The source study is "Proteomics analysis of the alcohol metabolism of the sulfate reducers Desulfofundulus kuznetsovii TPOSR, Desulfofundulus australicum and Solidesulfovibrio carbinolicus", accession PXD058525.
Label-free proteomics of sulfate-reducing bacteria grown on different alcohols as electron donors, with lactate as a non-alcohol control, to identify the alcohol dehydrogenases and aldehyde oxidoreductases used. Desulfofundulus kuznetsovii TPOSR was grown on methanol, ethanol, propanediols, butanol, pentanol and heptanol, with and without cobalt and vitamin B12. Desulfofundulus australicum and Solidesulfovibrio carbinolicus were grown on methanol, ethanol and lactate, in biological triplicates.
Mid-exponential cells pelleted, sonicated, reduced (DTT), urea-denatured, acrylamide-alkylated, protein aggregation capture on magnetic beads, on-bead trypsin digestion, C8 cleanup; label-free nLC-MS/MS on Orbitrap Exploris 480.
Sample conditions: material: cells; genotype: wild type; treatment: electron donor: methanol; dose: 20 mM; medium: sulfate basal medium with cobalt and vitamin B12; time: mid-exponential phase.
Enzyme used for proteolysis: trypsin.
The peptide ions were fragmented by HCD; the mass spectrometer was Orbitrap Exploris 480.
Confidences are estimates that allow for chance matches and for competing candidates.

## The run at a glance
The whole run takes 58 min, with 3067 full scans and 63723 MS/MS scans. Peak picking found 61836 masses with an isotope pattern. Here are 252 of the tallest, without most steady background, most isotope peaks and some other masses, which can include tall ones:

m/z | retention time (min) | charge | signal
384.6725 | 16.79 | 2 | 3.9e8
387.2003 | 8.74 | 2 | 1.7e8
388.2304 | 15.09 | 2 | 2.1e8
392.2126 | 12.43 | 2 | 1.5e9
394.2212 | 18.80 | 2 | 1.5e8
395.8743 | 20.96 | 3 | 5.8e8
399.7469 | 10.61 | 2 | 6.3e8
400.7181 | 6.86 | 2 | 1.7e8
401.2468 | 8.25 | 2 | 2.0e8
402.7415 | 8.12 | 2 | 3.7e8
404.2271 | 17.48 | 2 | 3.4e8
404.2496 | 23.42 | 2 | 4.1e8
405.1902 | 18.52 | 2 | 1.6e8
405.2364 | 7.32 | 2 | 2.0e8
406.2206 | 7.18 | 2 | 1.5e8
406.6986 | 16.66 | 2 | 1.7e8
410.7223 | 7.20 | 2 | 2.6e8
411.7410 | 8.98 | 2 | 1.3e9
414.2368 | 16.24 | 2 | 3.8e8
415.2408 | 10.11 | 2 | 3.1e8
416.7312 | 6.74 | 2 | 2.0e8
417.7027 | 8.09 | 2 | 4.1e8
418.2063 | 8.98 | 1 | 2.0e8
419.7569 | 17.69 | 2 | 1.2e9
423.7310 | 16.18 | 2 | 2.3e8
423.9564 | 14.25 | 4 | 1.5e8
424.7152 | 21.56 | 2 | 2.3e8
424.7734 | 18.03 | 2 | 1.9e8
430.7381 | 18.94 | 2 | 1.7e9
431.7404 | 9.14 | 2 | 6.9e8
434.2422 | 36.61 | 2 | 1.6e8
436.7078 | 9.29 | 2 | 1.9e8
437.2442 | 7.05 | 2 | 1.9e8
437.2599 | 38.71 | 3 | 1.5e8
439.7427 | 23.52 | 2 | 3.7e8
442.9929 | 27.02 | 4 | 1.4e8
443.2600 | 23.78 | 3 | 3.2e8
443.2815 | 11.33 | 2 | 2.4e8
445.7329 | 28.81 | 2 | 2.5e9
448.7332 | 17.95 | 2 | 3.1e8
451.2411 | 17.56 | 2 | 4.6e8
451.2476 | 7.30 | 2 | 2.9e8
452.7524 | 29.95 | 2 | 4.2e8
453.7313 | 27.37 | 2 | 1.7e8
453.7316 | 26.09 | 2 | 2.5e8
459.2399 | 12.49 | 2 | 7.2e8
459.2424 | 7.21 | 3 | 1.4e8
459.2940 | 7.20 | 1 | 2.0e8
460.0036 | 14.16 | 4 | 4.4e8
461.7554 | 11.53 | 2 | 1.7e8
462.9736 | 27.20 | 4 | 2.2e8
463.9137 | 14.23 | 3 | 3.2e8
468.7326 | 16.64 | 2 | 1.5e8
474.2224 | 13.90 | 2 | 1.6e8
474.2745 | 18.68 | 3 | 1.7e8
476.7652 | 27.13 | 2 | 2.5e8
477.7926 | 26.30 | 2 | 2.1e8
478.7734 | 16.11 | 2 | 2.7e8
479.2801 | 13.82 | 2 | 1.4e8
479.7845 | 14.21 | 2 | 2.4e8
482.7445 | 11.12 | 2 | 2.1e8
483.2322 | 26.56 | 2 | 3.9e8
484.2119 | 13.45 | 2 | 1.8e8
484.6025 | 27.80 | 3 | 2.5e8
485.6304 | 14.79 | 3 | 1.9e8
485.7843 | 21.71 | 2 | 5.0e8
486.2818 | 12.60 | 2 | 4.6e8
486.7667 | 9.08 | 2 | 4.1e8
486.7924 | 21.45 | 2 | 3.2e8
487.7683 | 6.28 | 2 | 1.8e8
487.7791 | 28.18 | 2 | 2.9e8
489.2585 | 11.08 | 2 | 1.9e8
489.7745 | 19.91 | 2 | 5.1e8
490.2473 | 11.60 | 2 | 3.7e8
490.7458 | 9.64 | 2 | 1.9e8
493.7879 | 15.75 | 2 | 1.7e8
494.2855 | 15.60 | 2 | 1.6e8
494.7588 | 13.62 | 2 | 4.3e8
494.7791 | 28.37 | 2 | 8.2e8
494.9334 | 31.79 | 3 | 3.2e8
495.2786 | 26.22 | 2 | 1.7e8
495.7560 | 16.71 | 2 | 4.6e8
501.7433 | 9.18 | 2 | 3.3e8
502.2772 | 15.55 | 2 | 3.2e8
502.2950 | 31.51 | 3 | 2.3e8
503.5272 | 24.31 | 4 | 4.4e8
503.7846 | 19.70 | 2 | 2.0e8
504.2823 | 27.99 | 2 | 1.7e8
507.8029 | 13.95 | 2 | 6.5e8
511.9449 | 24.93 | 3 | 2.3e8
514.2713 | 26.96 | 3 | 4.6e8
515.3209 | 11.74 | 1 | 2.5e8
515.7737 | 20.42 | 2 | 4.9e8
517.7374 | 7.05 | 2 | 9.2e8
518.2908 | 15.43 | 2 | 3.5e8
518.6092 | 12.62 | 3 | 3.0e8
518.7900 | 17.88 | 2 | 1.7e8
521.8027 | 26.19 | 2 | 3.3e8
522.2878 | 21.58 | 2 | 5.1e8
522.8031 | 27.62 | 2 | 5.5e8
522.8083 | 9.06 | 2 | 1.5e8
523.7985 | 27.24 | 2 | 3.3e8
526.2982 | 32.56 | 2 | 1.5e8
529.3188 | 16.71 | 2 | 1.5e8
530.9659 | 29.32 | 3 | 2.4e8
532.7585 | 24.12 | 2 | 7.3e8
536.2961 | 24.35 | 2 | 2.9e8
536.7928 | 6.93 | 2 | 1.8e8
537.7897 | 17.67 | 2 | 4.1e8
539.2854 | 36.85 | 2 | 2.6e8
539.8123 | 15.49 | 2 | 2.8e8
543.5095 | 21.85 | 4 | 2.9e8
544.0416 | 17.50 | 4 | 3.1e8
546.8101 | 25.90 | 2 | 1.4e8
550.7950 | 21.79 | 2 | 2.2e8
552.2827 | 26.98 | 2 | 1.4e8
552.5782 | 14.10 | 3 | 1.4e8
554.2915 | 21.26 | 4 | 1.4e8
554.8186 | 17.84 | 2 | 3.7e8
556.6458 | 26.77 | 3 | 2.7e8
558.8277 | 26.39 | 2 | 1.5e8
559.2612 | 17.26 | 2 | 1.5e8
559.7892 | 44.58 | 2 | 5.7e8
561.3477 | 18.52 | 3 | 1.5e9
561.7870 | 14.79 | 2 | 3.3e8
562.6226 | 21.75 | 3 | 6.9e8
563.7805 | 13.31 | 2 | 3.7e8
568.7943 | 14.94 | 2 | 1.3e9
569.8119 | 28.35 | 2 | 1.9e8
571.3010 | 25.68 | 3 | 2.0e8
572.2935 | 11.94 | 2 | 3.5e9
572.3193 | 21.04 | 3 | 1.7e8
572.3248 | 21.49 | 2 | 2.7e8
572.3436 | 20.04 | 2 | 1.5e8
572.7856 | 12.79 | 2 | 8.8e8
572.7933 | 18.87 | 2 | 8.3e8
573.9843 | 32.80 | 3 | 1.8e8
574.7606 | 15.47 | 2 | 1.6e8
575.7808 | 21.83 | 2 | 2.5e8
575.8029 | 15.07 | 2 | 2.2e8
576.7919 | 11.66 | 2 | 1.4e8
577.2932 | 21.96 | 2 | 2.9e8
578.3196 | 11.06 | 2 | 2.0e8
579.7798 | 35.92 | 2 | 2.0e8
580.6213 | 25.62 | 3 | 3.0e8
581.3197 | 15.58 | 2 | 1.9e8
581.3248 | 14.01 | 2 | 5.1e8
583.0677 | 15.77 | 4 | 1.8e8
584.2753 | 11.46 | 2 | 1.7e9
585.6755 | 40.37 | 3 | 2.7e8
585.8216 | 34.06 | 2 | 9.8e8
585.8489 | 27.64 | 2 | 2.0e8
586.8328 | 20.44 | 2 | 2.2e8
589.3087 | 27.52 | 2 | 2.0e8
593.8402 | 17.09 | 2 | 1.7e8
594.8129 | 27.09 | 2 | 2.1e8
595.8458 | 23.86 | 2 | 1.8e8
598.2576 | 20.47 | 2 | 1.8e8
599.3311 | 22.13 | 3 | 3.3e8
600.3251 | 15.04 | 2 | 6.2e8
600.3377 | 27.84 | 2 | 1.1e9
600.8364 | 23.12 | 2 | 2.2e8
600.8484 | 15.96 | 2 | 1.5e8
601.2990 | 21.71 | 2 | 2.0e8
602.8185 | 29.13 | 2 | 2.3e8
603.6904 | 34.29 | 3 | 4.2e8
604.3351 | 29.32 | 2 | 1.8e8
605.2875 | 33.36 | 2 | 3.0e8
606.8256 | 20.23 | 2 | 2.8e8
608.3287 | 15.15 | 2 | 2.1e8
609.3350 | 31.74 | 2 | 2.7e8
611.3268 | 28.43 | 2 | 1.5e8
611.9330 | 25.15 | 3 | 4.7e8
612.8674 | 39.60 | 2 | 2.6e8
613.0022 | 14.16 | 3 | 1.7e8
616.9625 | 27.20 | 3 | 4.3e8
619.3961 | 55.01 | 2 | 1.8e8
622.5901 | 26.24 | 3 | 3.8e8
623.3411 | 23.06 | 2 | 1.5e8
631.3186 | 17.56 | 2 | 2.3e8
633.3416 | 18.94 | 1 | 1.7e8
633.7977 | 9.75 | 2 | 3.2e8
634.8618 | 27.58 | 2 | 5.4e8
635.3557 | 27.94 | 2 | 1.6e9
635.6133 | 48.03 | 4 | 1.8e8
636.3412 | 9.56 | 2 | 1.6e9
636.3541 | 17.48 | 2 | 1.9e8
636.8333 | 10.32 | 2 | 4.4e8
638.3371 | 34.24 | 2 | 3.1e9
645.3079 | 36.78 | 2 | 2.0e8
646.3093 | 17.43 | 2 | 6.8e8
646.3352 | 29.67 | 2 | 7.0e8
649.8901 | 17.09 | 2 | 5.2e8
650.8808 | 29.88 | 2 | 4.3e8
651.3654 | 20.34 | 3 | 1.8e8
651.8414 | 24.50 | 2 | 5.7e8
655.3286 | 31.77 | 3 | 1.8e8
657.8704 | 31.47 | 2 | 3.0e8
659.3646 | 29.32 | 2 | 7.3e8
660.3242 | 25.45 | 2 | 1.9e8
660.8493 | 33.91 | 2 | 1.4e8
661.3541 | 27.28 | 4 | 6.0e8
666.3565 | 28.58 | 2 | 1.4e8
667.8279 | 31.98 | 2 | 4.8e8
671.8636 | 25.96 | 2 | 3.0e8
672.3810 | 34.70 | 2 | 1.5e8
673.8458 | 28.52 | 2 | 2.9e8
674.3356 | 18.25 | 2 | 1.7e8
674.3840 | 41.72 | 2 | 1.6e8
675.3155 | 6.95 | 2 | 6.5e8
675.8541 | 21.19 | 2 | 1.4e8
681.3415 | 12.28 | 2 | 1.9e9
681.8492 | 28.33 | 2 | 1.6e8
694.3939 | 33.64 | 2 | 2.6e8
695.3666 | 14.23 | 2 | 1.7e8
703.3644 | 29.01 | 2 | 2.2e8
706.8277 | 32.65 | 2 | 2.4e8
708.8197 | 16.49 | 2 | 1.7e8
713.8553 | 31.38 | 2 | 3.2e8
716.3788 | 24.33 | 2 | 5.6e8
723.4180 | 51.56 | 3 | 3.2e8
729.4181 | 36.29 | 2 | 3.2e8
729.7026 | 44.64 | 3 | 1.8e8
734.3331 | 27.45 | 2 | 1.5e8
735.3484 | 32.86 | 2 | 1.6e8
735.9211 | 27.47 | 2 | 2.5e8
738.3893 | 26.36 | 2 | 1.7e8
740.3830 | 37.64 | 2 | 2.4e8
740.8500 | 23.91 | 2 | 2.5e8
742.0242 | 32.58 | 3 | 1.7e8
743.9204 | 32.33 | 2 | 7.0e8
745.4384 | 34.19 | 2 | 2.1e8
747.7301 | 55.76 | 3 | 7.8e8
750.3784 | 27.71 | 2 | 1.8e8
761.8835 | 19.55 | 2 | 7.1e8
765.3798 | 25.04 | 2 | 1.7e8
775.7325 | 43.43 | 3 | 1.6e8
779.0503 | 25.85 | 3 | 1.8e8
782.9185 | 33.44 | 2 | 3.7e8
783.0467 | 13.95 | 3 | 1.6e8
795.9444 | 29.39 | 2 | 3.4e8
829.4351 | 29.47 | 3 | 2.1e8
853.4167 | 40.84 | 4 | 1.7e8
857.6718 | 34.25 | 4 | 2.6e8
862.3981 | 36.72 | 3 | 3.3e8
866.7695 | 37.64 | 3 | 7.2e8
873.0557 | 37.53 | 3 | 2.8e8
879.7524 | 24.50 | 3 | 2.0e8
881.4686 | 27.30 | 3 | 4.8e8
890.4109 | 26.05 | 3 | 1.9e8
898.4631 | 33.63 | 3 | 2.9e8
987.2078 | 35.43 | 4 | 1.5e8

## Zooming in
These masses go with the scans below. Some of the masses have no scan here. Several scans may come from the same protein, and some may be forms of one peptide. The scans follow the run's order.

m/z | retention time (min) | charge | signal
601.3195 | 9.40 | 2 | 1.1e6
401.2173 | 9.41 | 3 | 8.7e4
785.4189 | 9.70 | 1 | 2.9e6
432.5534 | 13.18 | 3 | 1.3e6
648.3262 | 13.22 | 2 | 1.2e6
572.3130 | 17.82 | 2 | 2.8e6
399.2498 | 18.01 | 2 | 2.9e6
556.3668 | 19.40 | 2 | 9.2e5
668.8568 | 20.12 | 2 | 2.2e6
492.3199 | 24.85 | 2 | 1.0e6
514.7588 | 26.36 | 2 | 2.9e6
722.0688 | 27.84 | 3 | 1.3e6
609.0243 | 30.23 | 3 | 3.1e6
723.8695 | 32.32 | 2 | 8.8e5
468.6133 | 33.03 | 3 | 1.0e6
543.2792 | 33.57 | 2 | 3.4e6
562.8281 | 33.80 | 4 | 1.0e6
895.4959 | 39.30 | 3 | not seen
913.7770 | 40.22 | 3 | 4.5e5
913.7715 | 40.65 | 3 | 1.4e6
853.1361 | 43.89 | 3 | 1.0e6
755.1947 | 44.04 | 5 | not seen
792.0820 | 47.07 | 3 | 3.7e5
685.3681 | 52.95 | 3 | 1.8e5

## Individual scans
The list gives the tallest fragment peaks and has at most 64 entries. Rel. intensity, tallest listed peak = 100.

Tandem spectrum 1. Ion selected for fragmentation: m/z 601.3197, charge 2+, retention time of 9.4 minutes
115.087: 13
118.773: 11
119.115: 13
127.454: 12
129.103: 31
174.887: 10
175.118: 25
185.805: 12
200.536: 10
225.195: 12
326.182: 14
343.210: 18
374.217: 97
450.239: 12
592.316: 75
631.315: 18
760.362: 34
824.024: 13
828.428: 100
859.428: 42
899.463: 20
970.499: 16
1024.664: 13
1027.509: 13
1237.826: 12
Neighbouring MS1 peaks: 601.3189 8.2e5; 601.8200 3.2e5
Peak identities:
- b(8), 828.428
- y(4), 374.217
- precursor-18(2+), 592.316
- y(9), 859.428
- y(8), 760.362
- y(1), 175.118
- b(9), 899.463
- b(3), 343.210
- y(7), 631.315
- b(10), 970.499
- b(3)-17, 326.182
- b(11), 1027.509
- b(9)(2+), 450.239
Hits:
1) VSRVEAADAAGR, 0.99
Source protein: Multifunctional 2',3'-cyclic-nucleotide 2'-phosphodiesterase/5'-nucleotidase/3'-nucleotidase (C3Y92_01290, A0A4P6HHW5, Solidesulfovibrio carbinolicus)

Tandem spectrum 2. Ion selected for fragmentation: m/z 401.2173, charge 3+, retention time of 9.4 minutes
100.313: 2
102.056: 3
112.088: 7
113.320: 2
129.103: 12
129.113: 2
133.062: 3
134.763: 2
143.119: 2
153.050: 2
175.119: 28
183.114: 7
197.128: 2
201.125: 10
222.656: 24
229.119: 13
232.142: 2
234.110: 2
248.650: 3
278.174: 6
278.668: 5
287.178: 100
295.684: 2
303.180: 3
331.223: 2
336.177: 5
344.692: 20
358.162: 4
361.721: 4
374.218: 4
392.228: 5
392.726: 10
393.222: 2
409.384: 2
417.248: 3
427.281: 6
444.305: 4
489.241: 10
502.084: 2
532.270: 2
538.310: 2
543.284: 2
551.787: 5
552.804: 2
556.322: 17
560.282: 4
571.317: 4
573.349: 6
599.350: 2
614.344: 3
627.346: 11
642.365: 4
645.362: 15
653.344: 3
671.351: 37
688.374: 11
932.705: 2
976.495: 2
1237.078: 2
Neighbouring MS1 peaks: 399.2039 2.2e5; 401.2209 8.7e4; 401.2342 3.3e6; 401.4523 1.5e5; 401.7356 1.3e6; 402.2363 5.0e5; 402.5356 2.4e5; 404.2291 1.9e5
Peak identities:
- y(1), 175.119
- y(5), 489.241
- R-17 immonium, 112.088
- y(11)(2+), 551.787
- y(6), 560.282
- y(4), 374.218
- b(6), 642.365
- b(5), 571.317
- y(3), 303.180
- E immonium, 102.056
- y(2), 232.142
- y(11)-17(2+), 543.284
- R immonium, 129.113
Hits:
1) VSRVEAADAAGR, 0.90
Source protein: Multifunctional 2',3'-cyclic-nucleotide 2'-phosphodiesterase/5'-nucleotidase/3'-nucleotidase (C3Y92_01290, A0A4P6HHW5, Solidesulfovibrio carbinolicus)

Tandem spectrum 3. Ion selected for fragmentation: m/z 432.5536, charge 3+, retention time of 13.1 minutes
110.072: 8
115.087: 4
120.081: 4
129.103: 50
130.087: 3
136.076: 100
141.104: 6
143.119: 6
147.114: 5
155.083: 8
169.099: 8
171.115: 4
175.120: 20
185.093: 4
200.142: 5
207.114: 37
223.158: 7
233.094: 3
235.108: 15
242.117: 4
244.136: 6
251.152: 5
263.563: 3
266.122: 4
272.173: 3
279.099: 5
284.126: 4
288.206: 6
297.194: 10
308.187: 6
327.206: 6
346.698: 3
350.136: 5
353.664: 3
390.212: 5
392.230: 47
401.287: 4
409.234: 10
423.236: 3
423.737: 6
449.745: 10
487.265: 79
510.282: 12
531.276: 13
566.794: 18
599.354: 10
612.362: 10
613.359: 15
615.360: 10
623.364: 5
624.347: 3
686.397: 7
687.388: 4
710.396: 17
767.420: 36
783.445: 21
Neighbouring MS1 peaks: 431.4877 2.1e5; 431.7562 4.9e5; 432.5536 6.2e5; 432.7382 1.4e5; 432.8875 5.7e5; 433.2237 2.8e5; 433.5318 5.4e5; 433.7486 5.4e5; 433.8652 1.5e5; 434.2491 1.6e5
Peak identities:
- Y immonium, 136.076
- y(5), 487.265
- y(8)(2+), 392.230
- a(2), 207.114
- y(8), 783.445
- y(1), 175.120
- y(11)(2+), 566.794
- b(2), 235.108
- y(10)(2+), 531.276
- internal PAK, 297.194
- y(6), 615.360
- y(9)(2+), 449.745
- internal PA, 169.099
- y(7), 686.397
- internal PA-28, 141.104
- y(6)(2+), 308.187
- y(5)(2+), 244.136
- y(4), 390.212
- internal AK, 200.142
- internal AYD, 350.136
- internal YD, 279.099
- internal DPA, 284.126
Hits:
1) YAYDPAKPAGSR, 0.99
Source protein: Multifunctional 2',3'-cyclic-nucleotide 2'-phosphodiesterase/5'-nucleotidase/3'-nucleotidase (C3Y92_01290, A0A4P6HHW5, Solidesulfovibrio carbinolicus)

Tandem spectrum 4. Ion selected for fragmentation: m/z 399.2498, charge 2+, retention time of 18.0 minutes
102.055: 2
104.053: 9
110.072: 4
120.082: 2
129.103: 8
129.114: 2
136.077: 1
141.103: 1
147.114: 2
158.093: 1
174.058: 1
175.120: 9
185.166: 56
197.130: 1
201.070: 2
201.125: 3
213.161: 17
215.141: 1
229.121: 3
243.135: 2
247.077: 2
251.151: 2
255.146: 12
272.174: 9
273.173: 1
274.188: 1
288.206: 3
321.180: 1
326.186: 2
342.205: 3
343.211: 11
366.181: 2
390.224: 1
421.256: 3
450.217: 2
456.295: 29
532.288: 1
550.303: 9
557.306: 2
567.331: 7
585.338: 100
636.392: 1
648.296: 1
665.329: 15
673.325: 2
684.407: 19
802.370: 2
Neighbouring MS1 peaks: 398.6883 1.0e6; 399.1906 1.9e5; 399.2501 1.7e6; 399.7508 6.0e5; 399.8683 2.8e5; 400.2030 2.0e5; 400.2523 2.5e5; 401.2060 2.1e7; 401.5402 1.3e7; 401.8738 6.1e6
Peak identities:
- y(5), 585.338
- a(2), 185.166
- y(4), 456.295
- y(6), 684.407
- b(2), 213.161
- y(2)-17, 255.146
- y(3), 343.211
- y(1), 175.120
- y(2), 272.174
- y(5)-18, 567.331
- b(3), 342.205
- internal VE-28, 201.125
- internal VE, 229.121
- y(3)-17, 326.186
- E immonium, 102.055
- R immonium, 129.114
- internal EL, 243.135
- y(1)-17, 158.093
- internal EL-28, 215.141
Hits:
1) LVELAPR, 0.99
Source protein: 3-dehydroquinate synthase (aroB, A0A4P6HLM8, Solidesulfovibrio carbinolicus)

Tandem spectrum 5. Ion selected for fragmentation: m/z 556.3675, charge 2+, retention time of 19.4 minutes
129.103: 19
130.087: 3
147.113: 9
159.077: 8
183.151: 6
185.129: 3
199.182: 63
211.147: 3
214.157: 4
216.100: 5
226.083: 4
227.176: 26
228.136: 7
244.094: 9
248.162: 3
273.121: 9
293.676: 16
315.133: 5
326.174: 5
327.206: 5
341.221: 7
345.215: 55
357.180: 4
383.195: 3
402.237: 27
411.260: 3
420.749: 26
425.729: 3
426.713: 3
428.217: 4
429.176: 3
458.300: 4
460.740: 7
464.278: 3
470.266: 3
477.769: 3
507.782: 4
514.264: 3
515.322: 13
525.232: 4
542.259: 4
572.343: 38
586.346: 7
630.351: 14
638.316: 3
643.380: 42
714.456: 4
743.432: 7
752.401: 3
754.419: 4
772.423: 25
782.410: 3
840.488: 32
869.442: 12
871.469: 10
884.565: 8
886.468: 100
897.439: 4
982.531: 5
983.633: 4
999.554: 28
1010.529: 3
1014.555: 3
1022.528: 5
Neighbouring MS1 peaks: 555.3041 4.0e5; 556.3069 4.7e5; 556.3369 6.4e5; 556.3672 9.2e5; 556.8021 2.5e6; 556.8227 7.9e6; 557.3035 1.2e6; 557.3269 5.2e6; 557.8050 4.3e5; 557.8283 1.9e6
Peak identities:
- y(1)-18, 129.103
- y(1), 147.113
- y(9), 884.565
- y(7), 714.456
- y(10), 983.633
- b(2)-17, 211.147
- y(1)-17, 130.087
Hits:
1) KVGIIGVAQVK, 0.90
Source protein: Multifunctional 2',3'-cyclic-nucleotide 2'-phosphodiesterase/5'-nucleotidase/3'-nucleotidase (C3Y92_01290, A0A4P6HHW5, Solidesulfovibrio carbinolicus)
Probably co-isolated: TGNPIDIPASK (2+), giving b(2) 159.077, b(3) 273.121, y(4) 402.237, y(5) 515.322, y(7) 743.432, y(8) 840.488

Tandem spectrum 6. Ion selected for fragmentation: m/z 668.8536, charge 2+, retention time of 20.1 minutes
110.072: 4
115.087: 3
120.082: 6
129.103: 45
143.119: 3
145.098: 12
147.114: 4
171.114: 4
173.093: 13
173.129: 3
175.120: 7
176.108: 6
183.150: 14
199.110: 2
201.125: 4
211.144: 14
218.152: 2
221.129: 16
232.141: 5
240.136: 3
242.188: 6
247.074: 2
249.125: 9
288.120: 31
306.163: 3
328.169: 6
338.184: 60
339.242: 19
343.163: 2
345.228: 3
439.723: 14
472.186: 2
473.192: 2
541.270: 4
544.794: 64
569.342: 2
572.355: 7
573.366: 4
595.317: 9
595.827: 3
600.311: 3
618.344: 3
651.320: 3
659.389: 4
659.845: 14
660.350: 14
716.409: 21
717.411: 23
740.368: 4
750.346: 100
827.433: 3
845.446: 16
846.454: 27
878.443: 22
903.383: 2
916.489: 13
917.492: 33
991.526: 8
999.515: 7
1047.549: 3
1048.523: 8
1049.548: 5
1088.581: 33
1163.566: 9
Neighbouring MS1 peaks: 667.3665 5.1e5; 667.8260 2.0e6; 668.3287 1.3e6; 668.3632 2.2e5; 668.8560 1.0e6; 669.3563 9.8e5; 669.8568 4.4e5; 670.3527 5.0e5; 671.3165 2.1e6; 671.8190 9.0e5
Peak identities:
- y(6), 750.346
- y(9)(2+), 544.794
- y(2), 338.184
- y(9), 1088.581
- y(7), 878.443
- internal PLK, 339.242
- a(2), 221.129
- precursor-18(2+)+i, 660.350
- internal PL, 211.144
- precursor-18(2+), 659.845
- internal PL-28, 183.150
- y(7)(2+), 439.723
- y(10)(2+), 595.317
- b(2), 249.125
- y(8), 991.526
- y(1), 175.120
- b(9), 999.515
- F immonium, 120.082
- b(3)-18, 328.169
- internal LK, 242.188
- internal TP-28, 171.114
- internal TP, 199.110
- b(5)-18, 569.342
Hits:
1) FTPLKPEADYR, 0.99
Source protein: Multifunctional 2',3'-cyclic-nucleotide 2'-phosphodiesterase/5'-nucleotidase/3'-nucleotidase (C3Y92_01290, A0A4P6HHW5, Solidesulfovibrio carbinolicus)
Probably co-isolated: TADMAEGSGAVLGR (2+), giving b(2) 173.093, y(2) 232.141, b(3) 288.120, y(3) 345.228, y(6) 572.355, y(7) 659.389, y(8) 716.409, y(10) 916.489

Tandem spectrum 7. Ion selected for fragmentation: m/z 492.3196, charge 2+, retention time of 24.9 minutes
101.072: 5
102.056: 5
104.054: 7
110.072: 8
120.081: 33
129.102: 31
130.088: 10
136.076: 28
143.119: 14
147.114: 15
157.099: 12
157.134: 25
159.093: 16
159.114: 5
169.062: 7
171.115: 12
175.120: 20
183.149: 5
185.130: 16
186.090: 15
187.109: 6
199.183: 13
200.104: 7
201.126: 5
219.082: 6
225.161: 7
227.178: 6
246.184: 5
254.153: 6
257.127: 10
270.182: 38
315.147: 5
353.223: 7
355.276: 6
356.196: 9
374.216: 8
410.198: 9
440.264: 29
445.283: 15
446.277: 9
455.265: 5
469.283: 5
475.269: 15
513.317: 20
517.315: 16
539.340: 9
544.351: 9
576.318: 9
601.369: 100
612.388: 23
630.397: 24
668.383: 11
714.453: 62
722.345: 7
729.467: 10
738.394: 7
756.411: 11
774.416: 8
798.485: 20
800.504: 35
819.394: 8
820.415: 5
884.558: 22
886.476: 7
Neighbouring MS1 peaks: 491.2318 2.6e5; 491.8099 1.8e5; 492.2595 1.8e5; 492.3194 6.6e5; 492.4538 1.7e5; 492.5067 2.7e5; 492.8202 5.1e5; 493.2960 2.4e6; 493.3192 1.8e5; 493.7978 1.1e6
Against scan 5, this peptide measures about 128.10 Da lighter. Shared peaks include that scan's y(1), y(7) and y(9).
Peak identities:
- y(6), 601.369
- y(7), 714.453
- b(3), 270.182
- a(2), 129.102
- y(9), 884.558
- y(1), 147.114
- y(4), 445.283
- b(2), 157.099
- y(1)-17, 130.088
- y(5), 544.351
- y(2), 246.184
- Q immonium, 101.072
Hits:
1) VGIIGVAQVK, 0.99
Source protein: Multifunctional 2',3'-cyclic-nucleotide 2'-phosphodiesterase/5'-nucleotidase/3'-nucleotidase (C3Y92_01290, A0A4P6HHW5, Solidesulfovibrio carbinolicus)
Probably co-isolated: GQAVLAALSR (2+), giving y(1) 175.120, b(2) 186.090, b(3) 257.127, b(4) 356.196, y(4) 446.277, b(5) 469.283, y(5) 517.315, y(6) 630.397, y(7) 729.467, y(8) 800.504

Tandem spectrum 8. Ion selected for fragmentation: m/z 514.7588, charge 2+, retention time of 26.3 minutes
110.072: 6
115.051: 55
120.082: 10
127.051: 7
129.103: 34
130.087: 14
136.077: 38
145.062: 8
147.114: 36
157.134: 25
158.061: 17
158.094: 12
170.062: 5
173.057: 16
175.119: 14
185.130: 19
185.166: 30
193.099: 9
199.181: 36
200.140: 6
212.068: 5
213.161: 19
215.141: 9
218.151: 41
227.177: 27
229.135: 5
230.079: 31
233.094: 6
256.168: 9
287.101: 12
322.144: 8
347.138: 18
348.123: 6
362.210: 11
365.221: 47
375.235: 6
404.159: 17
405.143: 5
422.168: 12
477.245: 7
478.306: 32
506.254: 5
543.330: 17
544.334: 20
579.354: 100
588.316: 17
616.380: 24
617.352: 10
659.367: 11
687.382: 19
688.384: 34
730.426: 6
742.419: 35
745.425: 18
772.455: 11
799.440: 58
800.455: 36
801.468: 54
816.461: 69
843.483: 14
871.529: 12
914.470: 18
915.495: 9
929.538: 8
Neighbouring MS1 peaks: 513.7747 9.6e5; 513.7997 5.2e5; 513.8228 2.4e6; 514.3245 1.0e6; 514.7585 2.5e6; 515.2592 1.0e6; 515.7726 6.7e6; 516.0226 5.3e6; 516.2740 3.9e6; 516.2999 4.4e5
Peak identities:
- y(5), 579.354
- y(7), 799.440
- b(2), 115.051
- y(3), 365.221
- y(2), 218.151
- Y immonium, 136.077
- y(1), 147.114
- y(6), 742.419
- y(1)-18, 129.103
- y(4), 478.306
- b(3), 230.079
- y(8), 914.470
- internal GD, 173.057
- y(1)-17, 130.087
- b(4), 287.101
- internal TLF, 362.210
- F immonium, 120.082
- internal TL, 215.141
- internal GD-28, 145.062
- internal GYT, 322.144
- y(9)-18(2+), 477.245
- y(2)-18, 200.140
- b(3)-18, 212.068
Hits:
1) GGDGYTLFAK, 0.99
Source protein: Multifunctional 2',3'-cyclic-nucleotide 2'-phosphodiesterase/5'-nucleotidase/3'-nucleotidase (C3Y92_01290, A0A4P6HHW5, Solidesulfovibrio carbinolicus)
Probably co-isolated: VLAEAGISIR (2+), giving y(1) 175.119, b(2) 213.161, y(3) 375.235, y(6) 616.380, y(7) 745.425, y(8) 816.461

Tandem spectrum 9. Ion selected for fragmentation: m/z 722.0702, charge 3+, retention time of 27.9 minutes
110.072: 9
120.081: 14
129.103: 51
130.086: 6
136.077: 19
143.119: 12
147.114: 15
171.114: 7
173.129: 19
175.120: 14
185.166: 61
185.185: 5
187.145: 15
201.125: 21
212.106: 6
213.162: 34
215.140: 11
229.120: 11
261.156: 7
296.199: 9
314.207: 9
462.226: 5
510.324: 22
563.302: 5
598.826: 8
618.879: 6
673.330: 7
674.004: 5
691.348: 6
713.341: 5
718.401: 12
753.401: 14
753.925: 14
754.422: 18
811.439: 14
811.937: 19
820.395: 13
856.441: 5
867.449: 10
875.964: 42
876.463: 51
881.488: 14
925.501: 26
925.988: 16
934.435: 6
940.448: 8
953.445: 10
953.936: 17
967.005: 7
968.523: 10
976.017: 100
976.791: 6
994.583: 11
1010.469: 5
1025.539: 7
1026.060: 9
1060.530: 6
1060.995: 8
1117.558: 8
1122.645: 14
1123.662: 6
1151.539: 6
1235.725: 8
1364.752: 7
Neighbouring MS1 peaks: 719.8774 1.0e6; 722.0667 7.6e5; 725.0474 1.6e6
Peak identities: no ion series assigned
Hits: none found

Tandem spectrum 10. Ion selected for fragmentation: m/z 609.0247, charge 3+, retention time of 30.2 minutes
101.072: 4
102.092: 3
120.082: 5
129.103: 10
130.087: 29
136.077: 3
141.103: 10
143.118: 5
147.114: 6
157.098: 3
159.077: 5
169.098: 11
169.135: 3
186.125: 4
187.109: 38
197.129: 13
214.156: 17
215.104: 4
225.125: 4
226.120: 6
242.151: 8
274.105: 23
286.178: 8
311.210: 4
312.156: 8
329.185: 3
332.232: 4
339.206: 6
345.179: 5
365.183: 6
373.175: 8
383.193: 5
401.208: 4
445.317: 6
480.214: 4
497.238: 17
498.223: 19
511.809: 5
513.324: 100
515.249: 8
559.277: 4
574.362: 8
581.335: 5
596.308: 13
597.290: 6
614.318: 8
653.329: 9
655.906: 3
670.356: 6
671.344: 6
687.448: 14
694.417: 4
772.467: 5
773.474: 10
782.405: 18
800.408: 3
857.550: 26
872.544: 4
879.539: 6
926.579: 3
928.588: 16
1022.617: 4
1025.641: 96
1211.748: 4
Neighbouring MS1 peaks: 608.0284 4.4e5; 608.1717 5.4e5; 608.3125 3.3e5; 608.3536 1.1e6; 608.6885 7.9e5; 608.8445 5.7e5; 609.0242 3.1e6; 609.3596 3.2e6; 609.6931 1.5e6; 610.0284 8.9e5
Peak identities:
- y(9)(2+), 513.324
- y(9), 1025.641
- y(3)-17(2+), 187.109
- y(1)-17, 130.087
- b(8)-18, 782.405
- internal IQ-28, 214.156
- y(8), 928.588
- y(1)-18, 129.103
- y(5), 574.362
- internal IQ, 242.151
- y(1), 147.114
- b(2), 159.077
- Q immonium, 101.072
- internal AKE, 329.185
Hits:
1) TGAKEAIEPLIQALKDK, 0.85
Source protein: HEAT repeat (SAMN02745218_02255, A0A1M5BMH4, Desulfofundulus australicus)

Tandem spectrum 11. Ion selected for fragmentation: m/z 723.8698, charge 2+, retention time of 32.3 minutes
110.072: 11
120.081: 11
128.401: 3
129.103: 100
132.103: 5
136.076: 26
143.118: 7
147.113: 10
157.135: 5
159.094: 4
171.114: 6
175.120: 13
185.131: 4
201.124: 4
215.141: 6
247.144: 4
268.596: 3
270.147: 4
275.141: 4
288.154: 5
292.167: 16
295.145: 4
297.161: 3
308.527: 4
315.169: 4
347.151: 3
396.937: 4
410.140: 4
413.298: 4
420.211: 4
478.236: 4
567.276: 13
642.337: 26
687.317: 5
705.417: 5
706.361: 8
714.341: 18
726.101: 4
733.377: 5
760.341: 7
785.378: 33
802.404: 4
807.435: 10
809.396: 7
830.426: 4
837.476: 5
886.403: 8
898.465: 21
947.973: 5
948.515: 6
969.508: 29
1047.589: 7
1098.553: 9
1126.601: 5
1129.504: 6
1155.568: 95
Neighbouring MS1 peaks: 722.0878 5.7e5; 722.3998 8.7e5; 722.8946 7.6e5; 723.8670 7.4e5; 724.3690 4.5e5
Peak identities:
- y(10), 1155.568
- y(6), 785.378
- y(8), 969.508
- y(11)(2+), 642.337
- Y immonium, 136.076
- y(7), 898.465
- y(5), 714.341
- b(2), 292.167
- y(4), 567.276
- y(1), 175.120
- F immonium, 120.081
- y(9), 1098.553
- internal AL-28, 157.135
- internal FF, 295.145
- b(4), 478.236
- y(3), 420.211
- internal KGE, 315.169
- b(2)-17, 275.141
- internal AL, 185.131
Hits:
1) YKGEALAFFMNR, 0.99
Source protein: Multifunctional 2',3'-cyclic-nucleotide 2'-phosphodiesterase/5'-nucleotidase/3'-nucleotidase (C3Y92_01290, A0A4P6HHW5, Solidesulfovibrio carbinolicus)

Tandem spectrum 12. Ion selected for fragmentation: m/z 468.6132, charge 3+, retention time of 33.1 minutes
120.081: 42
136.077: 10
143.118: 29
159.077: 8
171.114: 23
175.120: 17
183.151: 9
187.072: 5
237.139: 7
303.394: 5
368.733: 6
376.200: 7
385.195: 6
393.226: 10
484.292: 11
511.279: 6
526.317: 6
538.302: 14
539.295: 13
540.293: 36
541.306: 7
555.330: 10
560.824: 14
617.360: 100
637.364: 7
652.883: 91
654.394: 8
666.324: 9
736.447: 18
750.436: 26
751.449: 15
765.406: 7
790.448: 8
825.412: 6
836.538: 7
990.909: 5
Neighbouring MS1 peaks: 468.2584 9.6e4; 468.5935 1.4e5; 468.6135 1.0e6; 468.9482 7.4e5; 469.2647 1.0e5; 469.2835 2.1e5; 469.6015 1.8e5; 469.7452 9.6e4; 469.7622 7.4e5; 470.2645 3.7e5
Peak identities:
- y(10)(2+), 617.360
- y(11)(2+), 652.883
- F immonium, 120.081
- y(4), 540.293
- a(2), 143.118
- y(6), 750.436
- b(2), 171.114
- y(1), 175.120
- b(7), 751.449
- y(9)(2+), 560.824
- internal LVRD, 484.292
- y(3), 393.226
- b(6), 654.394
- b(6)-17, 637.364
- y(3)-17, 376.200
- y(8)(2+), 511.279
Hits:
1) VALVRDPLFFAR, 0.99
Source protein: 3-dehydroquinate synthase (aroB, A0A4P6HLM8, Solidesulfovibrio carbinolicus)

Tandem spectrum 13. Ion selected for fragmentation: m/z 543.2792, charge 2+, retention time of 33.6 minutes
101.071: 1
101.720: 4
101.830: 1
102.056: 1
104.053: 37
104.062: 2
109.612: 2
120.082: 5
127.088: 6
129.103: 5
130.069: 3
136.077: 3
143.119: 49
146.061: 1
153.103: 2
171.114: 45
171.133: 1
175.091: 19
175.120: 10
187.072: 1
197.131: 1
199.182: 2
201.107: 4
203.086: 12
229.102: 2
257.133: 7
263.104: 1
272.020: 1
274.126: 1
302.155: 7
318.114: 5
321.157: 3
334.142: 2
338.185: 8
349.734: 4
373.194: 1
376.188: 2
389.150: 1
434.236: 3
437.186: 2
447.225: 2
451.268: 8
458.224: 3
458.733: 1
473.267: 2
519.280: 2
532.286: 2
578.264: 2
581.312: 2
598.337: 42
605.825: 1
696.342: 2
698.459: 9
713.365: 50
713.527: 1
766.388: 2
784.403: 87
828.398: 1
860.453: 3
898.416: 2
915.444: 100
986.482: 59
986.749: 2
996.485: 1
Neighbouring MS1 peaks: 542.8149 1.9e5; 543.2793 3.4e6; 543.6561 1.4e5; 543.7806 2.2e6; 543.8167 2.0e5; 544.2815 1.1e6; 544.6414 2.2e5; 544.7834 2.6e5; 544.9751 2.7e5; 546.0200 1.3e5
Peak identities:
- y(7), 915.444
- y(6), 784.403
- y(8), 986.482
- y(5), 713.365
- a(2), 143.119
- b(2), 171.114
- y(4), 598.337
- M immonium, 104.053
- internal AM-28, 175.091
- internal AM, 203.086
- y(1), 175.120
- y(3), 451.268
- y(2), 338.185
- b(3), 302.155
- F immonium, 120.082
- internal MAD, 318.114
- Y immonium, 136.077
- y(2)-17, 321.157
- y(7)(2+), 458.224
- internal ADF, 334.142
- y(5)-17, 696.342
- y(6)-18, 766.388
- b(2)-18, 153.103
- internal ADFL, 447.225
- internal DFL, 376.188
- y(4)-17, 581.312
- y(7)-17, 898.416
- internal AD, 187.072
- internal AMAD, 389.150
- b(4), 373.194
- internal DF, 263.104
Hits:
1) VAMADFLYR, 0.99
Source protein: Multifunctional 2',3'-cyclic-nucleotide 2'-phosphodiesterase/5'-nucleotidase/3'-nucleotidase (C3Y92_01290, A0A4P6HHW5, Solidesulfovibrio carbinolicus)

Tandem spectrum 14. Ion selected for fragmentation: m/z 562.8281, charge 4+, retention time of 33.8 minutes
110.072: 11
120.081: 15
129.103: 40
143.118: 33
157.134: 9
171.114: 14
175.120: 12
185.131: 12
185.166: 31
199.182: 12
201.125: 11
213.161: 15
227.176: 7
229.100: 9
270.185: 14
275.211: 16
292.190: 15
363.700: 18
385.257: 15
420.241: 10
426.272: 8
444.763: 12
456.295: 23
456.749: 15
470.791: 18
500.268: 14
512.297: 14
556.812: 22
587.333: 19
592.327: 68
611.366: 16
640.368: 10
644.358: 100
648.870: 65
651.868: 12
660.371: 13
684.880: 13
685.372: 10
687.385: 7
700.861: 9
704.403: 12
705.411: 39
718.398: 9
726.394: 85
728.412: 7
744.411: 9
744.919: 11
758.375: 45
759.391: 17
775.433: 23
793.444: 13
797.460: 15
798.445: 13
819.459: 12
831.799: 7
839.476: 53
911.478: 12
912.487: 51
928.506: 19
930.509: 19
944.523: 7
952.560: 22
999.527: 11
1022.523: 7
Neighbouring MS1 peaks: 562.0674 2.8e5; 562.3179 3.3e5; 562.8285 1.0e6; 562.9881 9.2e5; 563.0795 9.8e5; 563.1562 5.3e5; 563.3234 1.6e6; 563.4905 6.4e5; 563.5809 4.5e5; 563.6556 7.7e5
Peak identities:
- b(7), 726.394
- y(12)(2+), 592.327
- y(13)(2+), 648.870
- b(8), 839.476
- y(9), 912.487
- y(1)-18, 129.103
- y(14)(2+), 705.411
- internal GL-28, 143.118
- y(8), 775.433
- b(9), 952.560
- y(11)(2+), 556.812
- b(7)(2+), 363.700
- b(6), 611.366
- y(2), 275.211
- y(9)(2+), 456.749
- b(5), 512.297
- y(10)(2+), 500.268
- internal GL, 171.114
- y(20)(3+), 660.371
- y(7), 704.403
- internal IL-28, 199.182
- internal IA, 185.131
- y(16)(2+), 819.459
- H immonium, 110.072
- internal LS, 201.125
- y(10), 999.527
- b(8)(2+), 420.241
- internal IA-28, 157.134
- internal IL, 227.176
Hits:
1) LRGQGVDILIALSHAGLSGDKK, 0.99
Source protein: Multifunctional 2',3'-cyclic-nucleotide 2'-phosphodiesterase/5'-nucleotidase/3'-nucleotidase (C3Y92_01290, A0A4P6HHW5, Solidesulfovibrio carbinolicus)
Probably co-isolated: GKDIVFVGGGIGMAPLR (3+), giving y(1) 175.120, y(3) 385.257, y(4) 456.295, y(5) 587.333, y(6) 644.358, y(10) 928.506, b(10) 930.509

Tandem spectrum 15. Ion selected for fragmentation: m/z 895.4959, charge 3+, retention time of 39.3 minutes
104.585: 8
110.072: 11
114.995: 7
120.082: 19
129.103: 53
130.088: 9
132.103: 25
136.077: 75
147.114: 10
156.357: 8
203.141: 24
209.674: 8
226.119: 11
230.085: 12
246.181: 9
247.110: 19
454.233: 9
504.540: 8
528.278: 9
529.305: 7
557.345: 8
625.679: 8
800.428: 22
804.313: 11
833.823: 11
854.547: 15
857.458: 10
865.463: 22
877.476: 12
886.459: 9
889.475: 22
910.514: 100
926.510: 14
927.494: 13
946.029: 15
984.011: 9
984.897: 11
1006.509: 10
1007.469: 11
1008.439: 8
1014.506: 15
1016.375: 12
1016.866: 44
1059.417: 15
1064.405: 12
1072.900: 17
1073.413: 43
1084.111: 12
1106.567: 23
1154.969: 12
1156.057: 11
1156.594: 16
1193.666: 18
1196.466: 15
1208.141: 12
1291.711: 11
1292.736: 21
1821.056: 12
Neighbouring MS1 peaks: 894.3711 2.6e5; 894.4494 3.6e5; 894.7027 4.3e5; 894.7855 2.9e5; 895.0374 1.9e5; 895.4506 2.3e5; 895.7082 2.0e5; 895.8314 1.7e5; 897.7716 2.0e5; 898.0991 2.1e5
Peak identities:
- y(17)(2+), 910.514
- Y immonium, 136.077
- b(8), 865.463
- y(12), 1292.736
- F immonium, 120.082
- y(11), 1193.666
- y(8), 854.547
- y(18)(2+), 946.029
- H immonium, 110.072
- b(2)-17, 226.119
- y(5), 557.345
Hits:
1) KNYIGAFAPPYAVVSDHALLATLPR, 0.90
Source protein: 3-dehydroquinate synthase (aroB, A0A4P6HLM8, Solidesulfovibrio carbinolicus)

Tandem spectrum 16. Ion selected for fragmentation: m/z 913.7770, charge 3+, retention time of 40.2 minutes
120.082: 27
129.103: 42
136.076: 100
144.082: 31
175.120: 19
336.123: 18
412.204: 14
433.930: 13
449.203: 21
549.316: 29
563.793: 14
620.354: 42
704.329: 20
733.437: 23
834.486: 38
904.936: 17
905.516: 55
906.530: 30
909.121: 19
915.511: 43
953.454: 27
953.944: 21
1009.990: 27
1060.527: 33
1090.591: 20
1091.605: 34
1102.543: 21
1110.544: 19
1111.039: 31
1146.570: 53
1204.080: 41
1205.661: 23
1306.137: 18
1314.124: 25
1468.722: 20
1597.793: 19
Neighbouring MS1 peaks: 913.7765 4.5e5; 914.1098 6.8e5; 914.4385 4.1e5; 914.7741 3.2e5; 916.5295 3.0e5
Peak identities:
- Y immonium, 136.076
- y(8), 905.516
- y(5), 620.354
- y(7), 834.486
- y(20)(2+)+i, 1111.039
- y(4), 549.316
- F immonium, 120.082
- y(6), 733.437
- b(4), 449.203
- y(10), 1090.591
- b(7)-18, 704.329
- y(1), 175.120
- y(20)(2+), 1110.544
- internal GYD, 336.123
Hits:
1) LGYDATTLGNHEFDDGQATLANFIR, 0.90
Source protein: Multifunctional 2',3'-cyclic-nucleotide 2'-phosphodiesterase/5'-nucleotidase/3'-nucleotidase (C3Y92_01290, A0A4P6HHW5, Solidesulfovibrio carbinolicus)

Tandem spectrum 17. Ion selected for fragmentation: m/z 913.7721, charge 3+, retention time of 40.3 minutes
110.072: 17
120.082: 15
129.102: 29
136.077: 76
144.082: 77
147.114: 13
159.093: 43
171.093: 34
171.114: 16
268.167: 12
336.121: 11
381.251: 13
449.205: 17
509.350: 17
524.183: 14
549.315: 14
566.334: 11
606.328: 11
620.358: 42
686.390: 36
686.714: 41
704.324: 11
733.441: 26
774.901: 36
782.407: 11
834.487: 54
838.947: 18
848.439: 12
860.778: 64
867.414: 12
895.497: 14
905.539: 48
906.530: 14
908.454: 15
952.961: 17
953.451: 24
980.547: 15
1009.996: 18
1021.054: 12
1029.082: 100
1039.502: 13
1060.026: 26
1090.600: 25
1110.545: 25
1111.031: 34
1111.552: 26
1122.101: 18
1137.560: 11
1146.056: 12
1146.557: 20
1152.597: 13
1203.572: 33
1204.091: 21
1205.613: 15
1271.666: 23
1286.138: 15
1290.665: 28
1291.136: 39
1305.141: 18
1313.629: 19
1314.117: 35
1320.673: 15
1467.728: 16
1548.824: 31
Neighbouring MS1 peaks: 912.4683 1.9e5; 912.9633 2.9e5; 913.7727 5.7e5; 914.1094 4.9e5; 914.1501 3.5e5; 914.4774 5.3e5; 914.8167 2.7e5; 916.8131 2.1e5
Same precursor as scan 16 and at about the same time. The peaks in common include scan 16's b(4), y(4), y(5), y(6), y(7), y(10) and y(20)(2+).
Peak identities:
- Y immonium, 136.077
- y(7), 834.487
- y(5), 620.358
- y(22)(2+), 1203.572
- y(19)(2+), 1060.026
- y(6), 733.441
- y(20)(2+), 1110.545
- y(10), 1090.600
- y(21)(2+)+i, 1146.557
- y(24)(2+), 1313.629
- H immonium, 110.072
- b(4), 449.205
- y(17)(2+), 952.961
- b(2), 171.114
- y(13), 1467.728
- y(11), 1205.613
- y(12), 1320.673
- F immonium, 120.082
- y(4), 549.315
- y(21)(2+), 1146.056
- y(15)(2+), 867.414
- y(21)-17(2+), 1137.560
- b(7)-18, 704.324
- internal GYD, 336.121
Hits:
1) LGYDATTLGNHEFDDGQATLANFIR, 0.90
Source protein: Multifunctional 2',3'-cyclic-nucleotide 2'-phosphodiesterase/5'-nucleotidase/3'-nucleotidase (C3Y92_01290, A0A4P6HHW5, Solidesulfovibrio carbinolicus)

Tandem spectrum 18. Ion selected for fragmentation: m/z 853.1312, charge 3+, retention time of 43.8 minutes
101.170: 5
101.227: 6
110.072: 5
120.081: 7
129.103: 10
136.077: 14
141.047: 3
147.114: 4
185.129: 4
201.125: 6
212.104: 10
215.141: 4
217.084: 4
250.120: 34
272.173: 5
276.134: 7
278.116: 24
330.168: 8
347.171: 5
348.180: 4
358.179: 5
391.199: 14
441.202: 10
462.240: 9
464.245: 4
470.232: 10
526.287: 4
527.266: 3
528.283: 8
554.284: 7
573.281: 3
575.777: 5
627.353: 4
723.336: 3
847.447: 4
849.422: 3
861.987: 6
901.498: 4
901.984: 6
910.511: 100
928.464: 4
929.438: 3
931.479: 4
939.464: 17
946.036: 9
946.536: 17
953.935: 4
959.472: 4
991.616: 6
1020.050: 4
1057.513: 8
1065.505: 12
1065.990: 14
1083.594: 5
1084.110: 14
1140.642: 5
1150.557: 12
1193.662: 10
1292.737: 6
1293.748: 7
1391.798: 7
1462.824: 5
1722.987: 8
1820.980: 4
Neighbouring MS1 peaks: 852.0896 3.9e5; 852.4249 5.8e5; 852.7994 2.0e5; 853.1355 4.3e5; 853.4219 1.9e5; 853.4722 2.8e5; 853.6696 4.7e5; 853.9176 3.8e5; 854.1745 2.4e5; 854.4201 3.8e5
Peak identities:
- y(17)(2+), 910.511
- a(2), 250.120
- b(2), 278.116
- y(18)(2+)+i, 946.536
- b(3), 391.199
- Y immonium, 136.077
- y(11), 1193.662
- y(18)(2+), 946.036
- y(16), 1722.987
- internal PPYAV, 528.283
- internal GAF, 276.134
- y(12)+i, 1293.748
- F immonium, 120.081
- y(13), 1391.798
- y(12), 1292.737
- y(16)(2+), 861.987
- y(17)-17(2+), 901.984
- y(9), 991.616
- y(21)(2+), 1083.594
- y(14), 1462.824
- H immonium, 110.072
- y(2), 272.173
- internal PPY, 358.179
- internal GAFA, 347.171
- internal PPYAVV, 627.353
- y(17)-18(2+), 901.498
- b(9), 931.479
- internal TL, 215.141
- internal AL, 185.129
Hits:
1) NYIGAFAPPYAVVSDHALLATLPR with an M+1 precursor, 0.99
Source protein: 3-dehydroquinate synthase (aroB, A0A4P6HLM8, Solidesulfovibrio carbinolicus)

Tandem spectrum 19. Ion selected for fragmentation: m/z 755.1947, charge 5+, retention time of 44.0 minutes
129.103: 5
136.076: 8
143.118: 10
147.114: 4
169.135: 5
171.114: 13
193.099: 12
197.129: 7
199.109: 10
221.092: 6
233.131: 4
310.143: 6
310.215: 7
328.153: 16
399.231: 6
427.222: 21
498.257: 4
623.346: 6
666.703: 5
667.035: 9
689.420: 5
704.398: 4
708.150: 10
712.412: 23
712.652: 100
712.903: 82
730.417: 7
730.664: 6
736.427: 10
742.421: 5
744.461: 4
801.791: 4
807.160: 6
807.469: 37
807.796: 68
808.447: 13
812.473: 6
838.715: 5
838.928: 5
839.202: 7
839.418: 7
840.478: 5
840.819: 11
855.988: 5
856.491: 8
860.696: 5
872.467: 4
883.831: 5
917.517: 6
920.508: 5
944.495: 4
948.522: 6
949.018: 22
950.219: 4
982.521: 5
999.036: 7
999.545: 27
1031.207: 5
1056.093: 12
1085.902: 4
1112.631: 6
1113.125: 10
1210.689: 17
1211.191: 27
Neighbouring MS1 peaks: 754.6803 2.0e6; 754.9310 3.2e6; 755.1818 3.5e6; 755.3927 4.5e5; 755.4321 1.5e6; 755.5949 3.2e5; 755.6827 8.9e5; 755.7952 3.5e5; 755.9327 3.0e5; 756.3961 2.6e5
Peak identities: no ion series assigned
Hits: unknown

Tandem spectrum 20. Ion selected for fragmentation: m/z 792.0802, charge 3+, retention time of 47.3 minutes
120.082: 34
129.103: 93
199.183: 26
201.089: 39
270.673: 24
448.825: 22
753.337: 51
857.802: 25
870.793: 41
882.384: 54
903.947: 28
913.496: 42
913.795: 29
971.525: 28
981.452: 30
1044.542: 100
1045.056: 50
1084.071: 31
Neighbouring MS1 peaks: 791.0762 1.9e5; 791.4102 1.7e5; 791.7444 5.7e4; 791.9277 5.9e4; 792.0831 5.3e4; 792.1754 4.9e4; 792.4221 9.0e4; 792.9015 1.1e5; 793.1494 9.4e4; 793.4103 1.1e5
Peak identities: no ion series assigned
Hits: unidentified

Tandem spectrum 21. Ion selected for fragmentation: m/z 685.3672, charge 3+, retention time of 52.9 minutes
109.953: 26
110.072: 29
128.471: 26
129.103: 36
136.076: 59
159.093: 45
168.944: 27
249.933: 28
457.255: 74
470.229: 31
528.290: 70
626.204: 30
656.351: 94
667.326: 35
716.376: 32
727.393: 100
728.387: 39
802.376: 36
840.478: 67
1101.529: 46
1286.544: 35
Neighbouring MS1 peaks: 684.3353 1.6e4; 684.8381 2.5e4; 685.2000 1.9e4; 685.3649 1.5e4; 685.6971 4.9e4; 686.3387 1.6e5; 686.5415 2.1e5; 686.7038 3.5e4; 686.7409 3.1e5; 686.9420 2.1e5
Peak identities:
- y(8), 727.393
- y(7), 656.351
- y(5), 457.255
- y(6), 528.290
- y(9), 840.478
- b(11), 1101.529
- b(8), 802.376
Hits:
1) AFDPANSVLADILAQAGAGPR, 0.90
Source protein: 3-dehydroquinate synthase (aroB, A0A4P6HLM8, Solidesulfovibrio carbinolicus)

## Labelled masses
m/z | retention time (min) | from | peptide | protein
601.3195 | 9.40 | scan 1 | VSRVEAADAAGR | Multifunctional 2',3'-cyclic-nucleotide 2'-phosphodiesterase/5'-nucleotidase/3'-nucleotidase (A0A4P6HHW5)
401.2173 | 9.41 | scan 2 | VSRVEAADAAGR | Multifunctional 2',3'-cyclic-nucleotide 2'-phosphodiesterase/5'-nucleotidase/3'-nucleotidase (A0A4P6HHW5)
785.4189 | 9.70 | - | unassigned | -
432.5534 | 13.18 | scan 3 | YAYDPAKPAGSR | Multifunctional 2',3'-cyclic-nucleotide 2'-phosphodiesterase/5'-nucleotidase/3'-nucleotidase (A0A4P6HHW5)
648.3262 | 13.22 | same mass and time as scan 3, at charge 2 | YAYDPAKPAGSR | Multifunctional 2',3'-cyclic-nucleotide 2'-phosphodiesterase/5'-nucleotidase/3'-nucleotidase (A0A4P6HHW5)
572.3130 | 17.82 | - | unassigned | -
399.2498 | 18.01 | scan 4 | LVELAPR | aroB
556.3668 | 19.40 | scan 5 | KVGIIGVAQVK | Multifunctional 2',3'-cyclic-nucleotide 2'-phosphodiesterase/5'-nucleotidase/3'-nucleotidase (A0A4P6HHW5)
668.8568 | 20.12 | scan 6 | FTPLKPEADYR | Multifunctional 2',3'-cyclic-nucleotide 2'-phosphodiesterase/5'-nucleotidase/3'-nucleotidase (A0A4P6HHW5)
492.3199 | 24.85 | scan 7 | VGIIGVAQVK | Multifunctional 2',3'-cyclic-nucleotide 2'-phosphodiesterase/5'-nucleotidase/3'-nucleotidase (A0A4P6HHW5)
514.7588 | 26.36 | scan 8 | GGDGYTLFAK | Multifunctional 2',3'-cyclic-nucleotide 2'-phosphodiesterase/5'-nucleotidase/3'-nucleotidase (A0A4P6HHW5)
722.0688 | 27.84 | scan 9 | unassigned | -
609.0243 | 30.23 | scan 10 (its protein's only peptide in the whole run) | TGAKEAIEPLIQALKDK | HEAT repeat (A0A1M5BMH4) (rests on one peptide)
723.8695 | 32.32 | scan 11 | YKGEALAFFMNR | Multifunctional 2',3'-cyclic-nucleotide 2'-phosphodiesterase/5'-nucleotidase/3'-nucleotidase (A0A4P6HHW5)
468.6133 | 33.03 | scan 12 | VALVRDPLFFAR | aroB
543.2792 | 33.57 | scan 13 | VAMADFLYR | Multifunctional 2',3'-cyclic-nucleotide 2'-phosphodiesterase/5'-nucleotidase/3'-nucleotidase (A0A4P6HHW5)
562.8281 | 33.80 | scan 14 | LRGQGVDILIALSHAGLSGDKK | Multifunctional 2',3'-cyclic-nucleotide 2'-phosphodiesterase/5'-nucleotidase/3'-nucleotidase (A0A4P6HHW5)
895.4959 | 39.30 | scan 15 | KNYIGAFAPPYAVVSDHALLATLPR | aroB
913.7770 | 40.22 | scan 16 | LGYDATTLGNHEFDDGQATLANFIR | Multifunctional 2',3'-cyclic-nucleotide 2'-phosphodiesterase/5'-nucleotidase/3'-nucleotidase (A0A4P6HHW5)
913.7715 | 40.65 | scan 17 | LGYDATTLGNHEFDDGQATLANFIR | Multifunctional 2',3'-cyclic-nucleotide 2'-phosphodiesterase/5'-nucleotidase/3'-nucleotidase (A0A4P6HHW5)
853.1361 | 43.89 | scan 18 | NYIGAFAPPYAVVSDHALLATLPR with an M+1 precursor | aroB
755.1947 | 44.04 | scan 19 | unassigned | -
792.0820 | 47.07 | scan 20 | unassigned | -
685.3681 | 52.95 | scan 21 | AFDPANSVLADILAQAGAGPR | aroB

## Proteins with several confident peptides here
- Scans 1, 2, 3, 5, 6, 7, 8, 11, 13, 14, 16 and 17: 10 peptides of Multifunctional 2',3'-cyclic-nucleotide 2'-phosphodiesterase/5'-nucleotidase/3'-nucleotidase (C3Y92_01290, A0A4P6HHW5, Solidesulfovibrio carbinolicus). These scans cover residues 100-136, 171-181, 208-229 and 444-497 of its 535 residues.
- Scans 4, 12, 15, 18 and 21: 5 peptides of 3-dehydroquinate synthase (aroB, A0A4P6HLM8, Solidesulfovibrio carbinolicus). These scans cover residues 23-43, 167-191 and 204-222 of its 379 residues.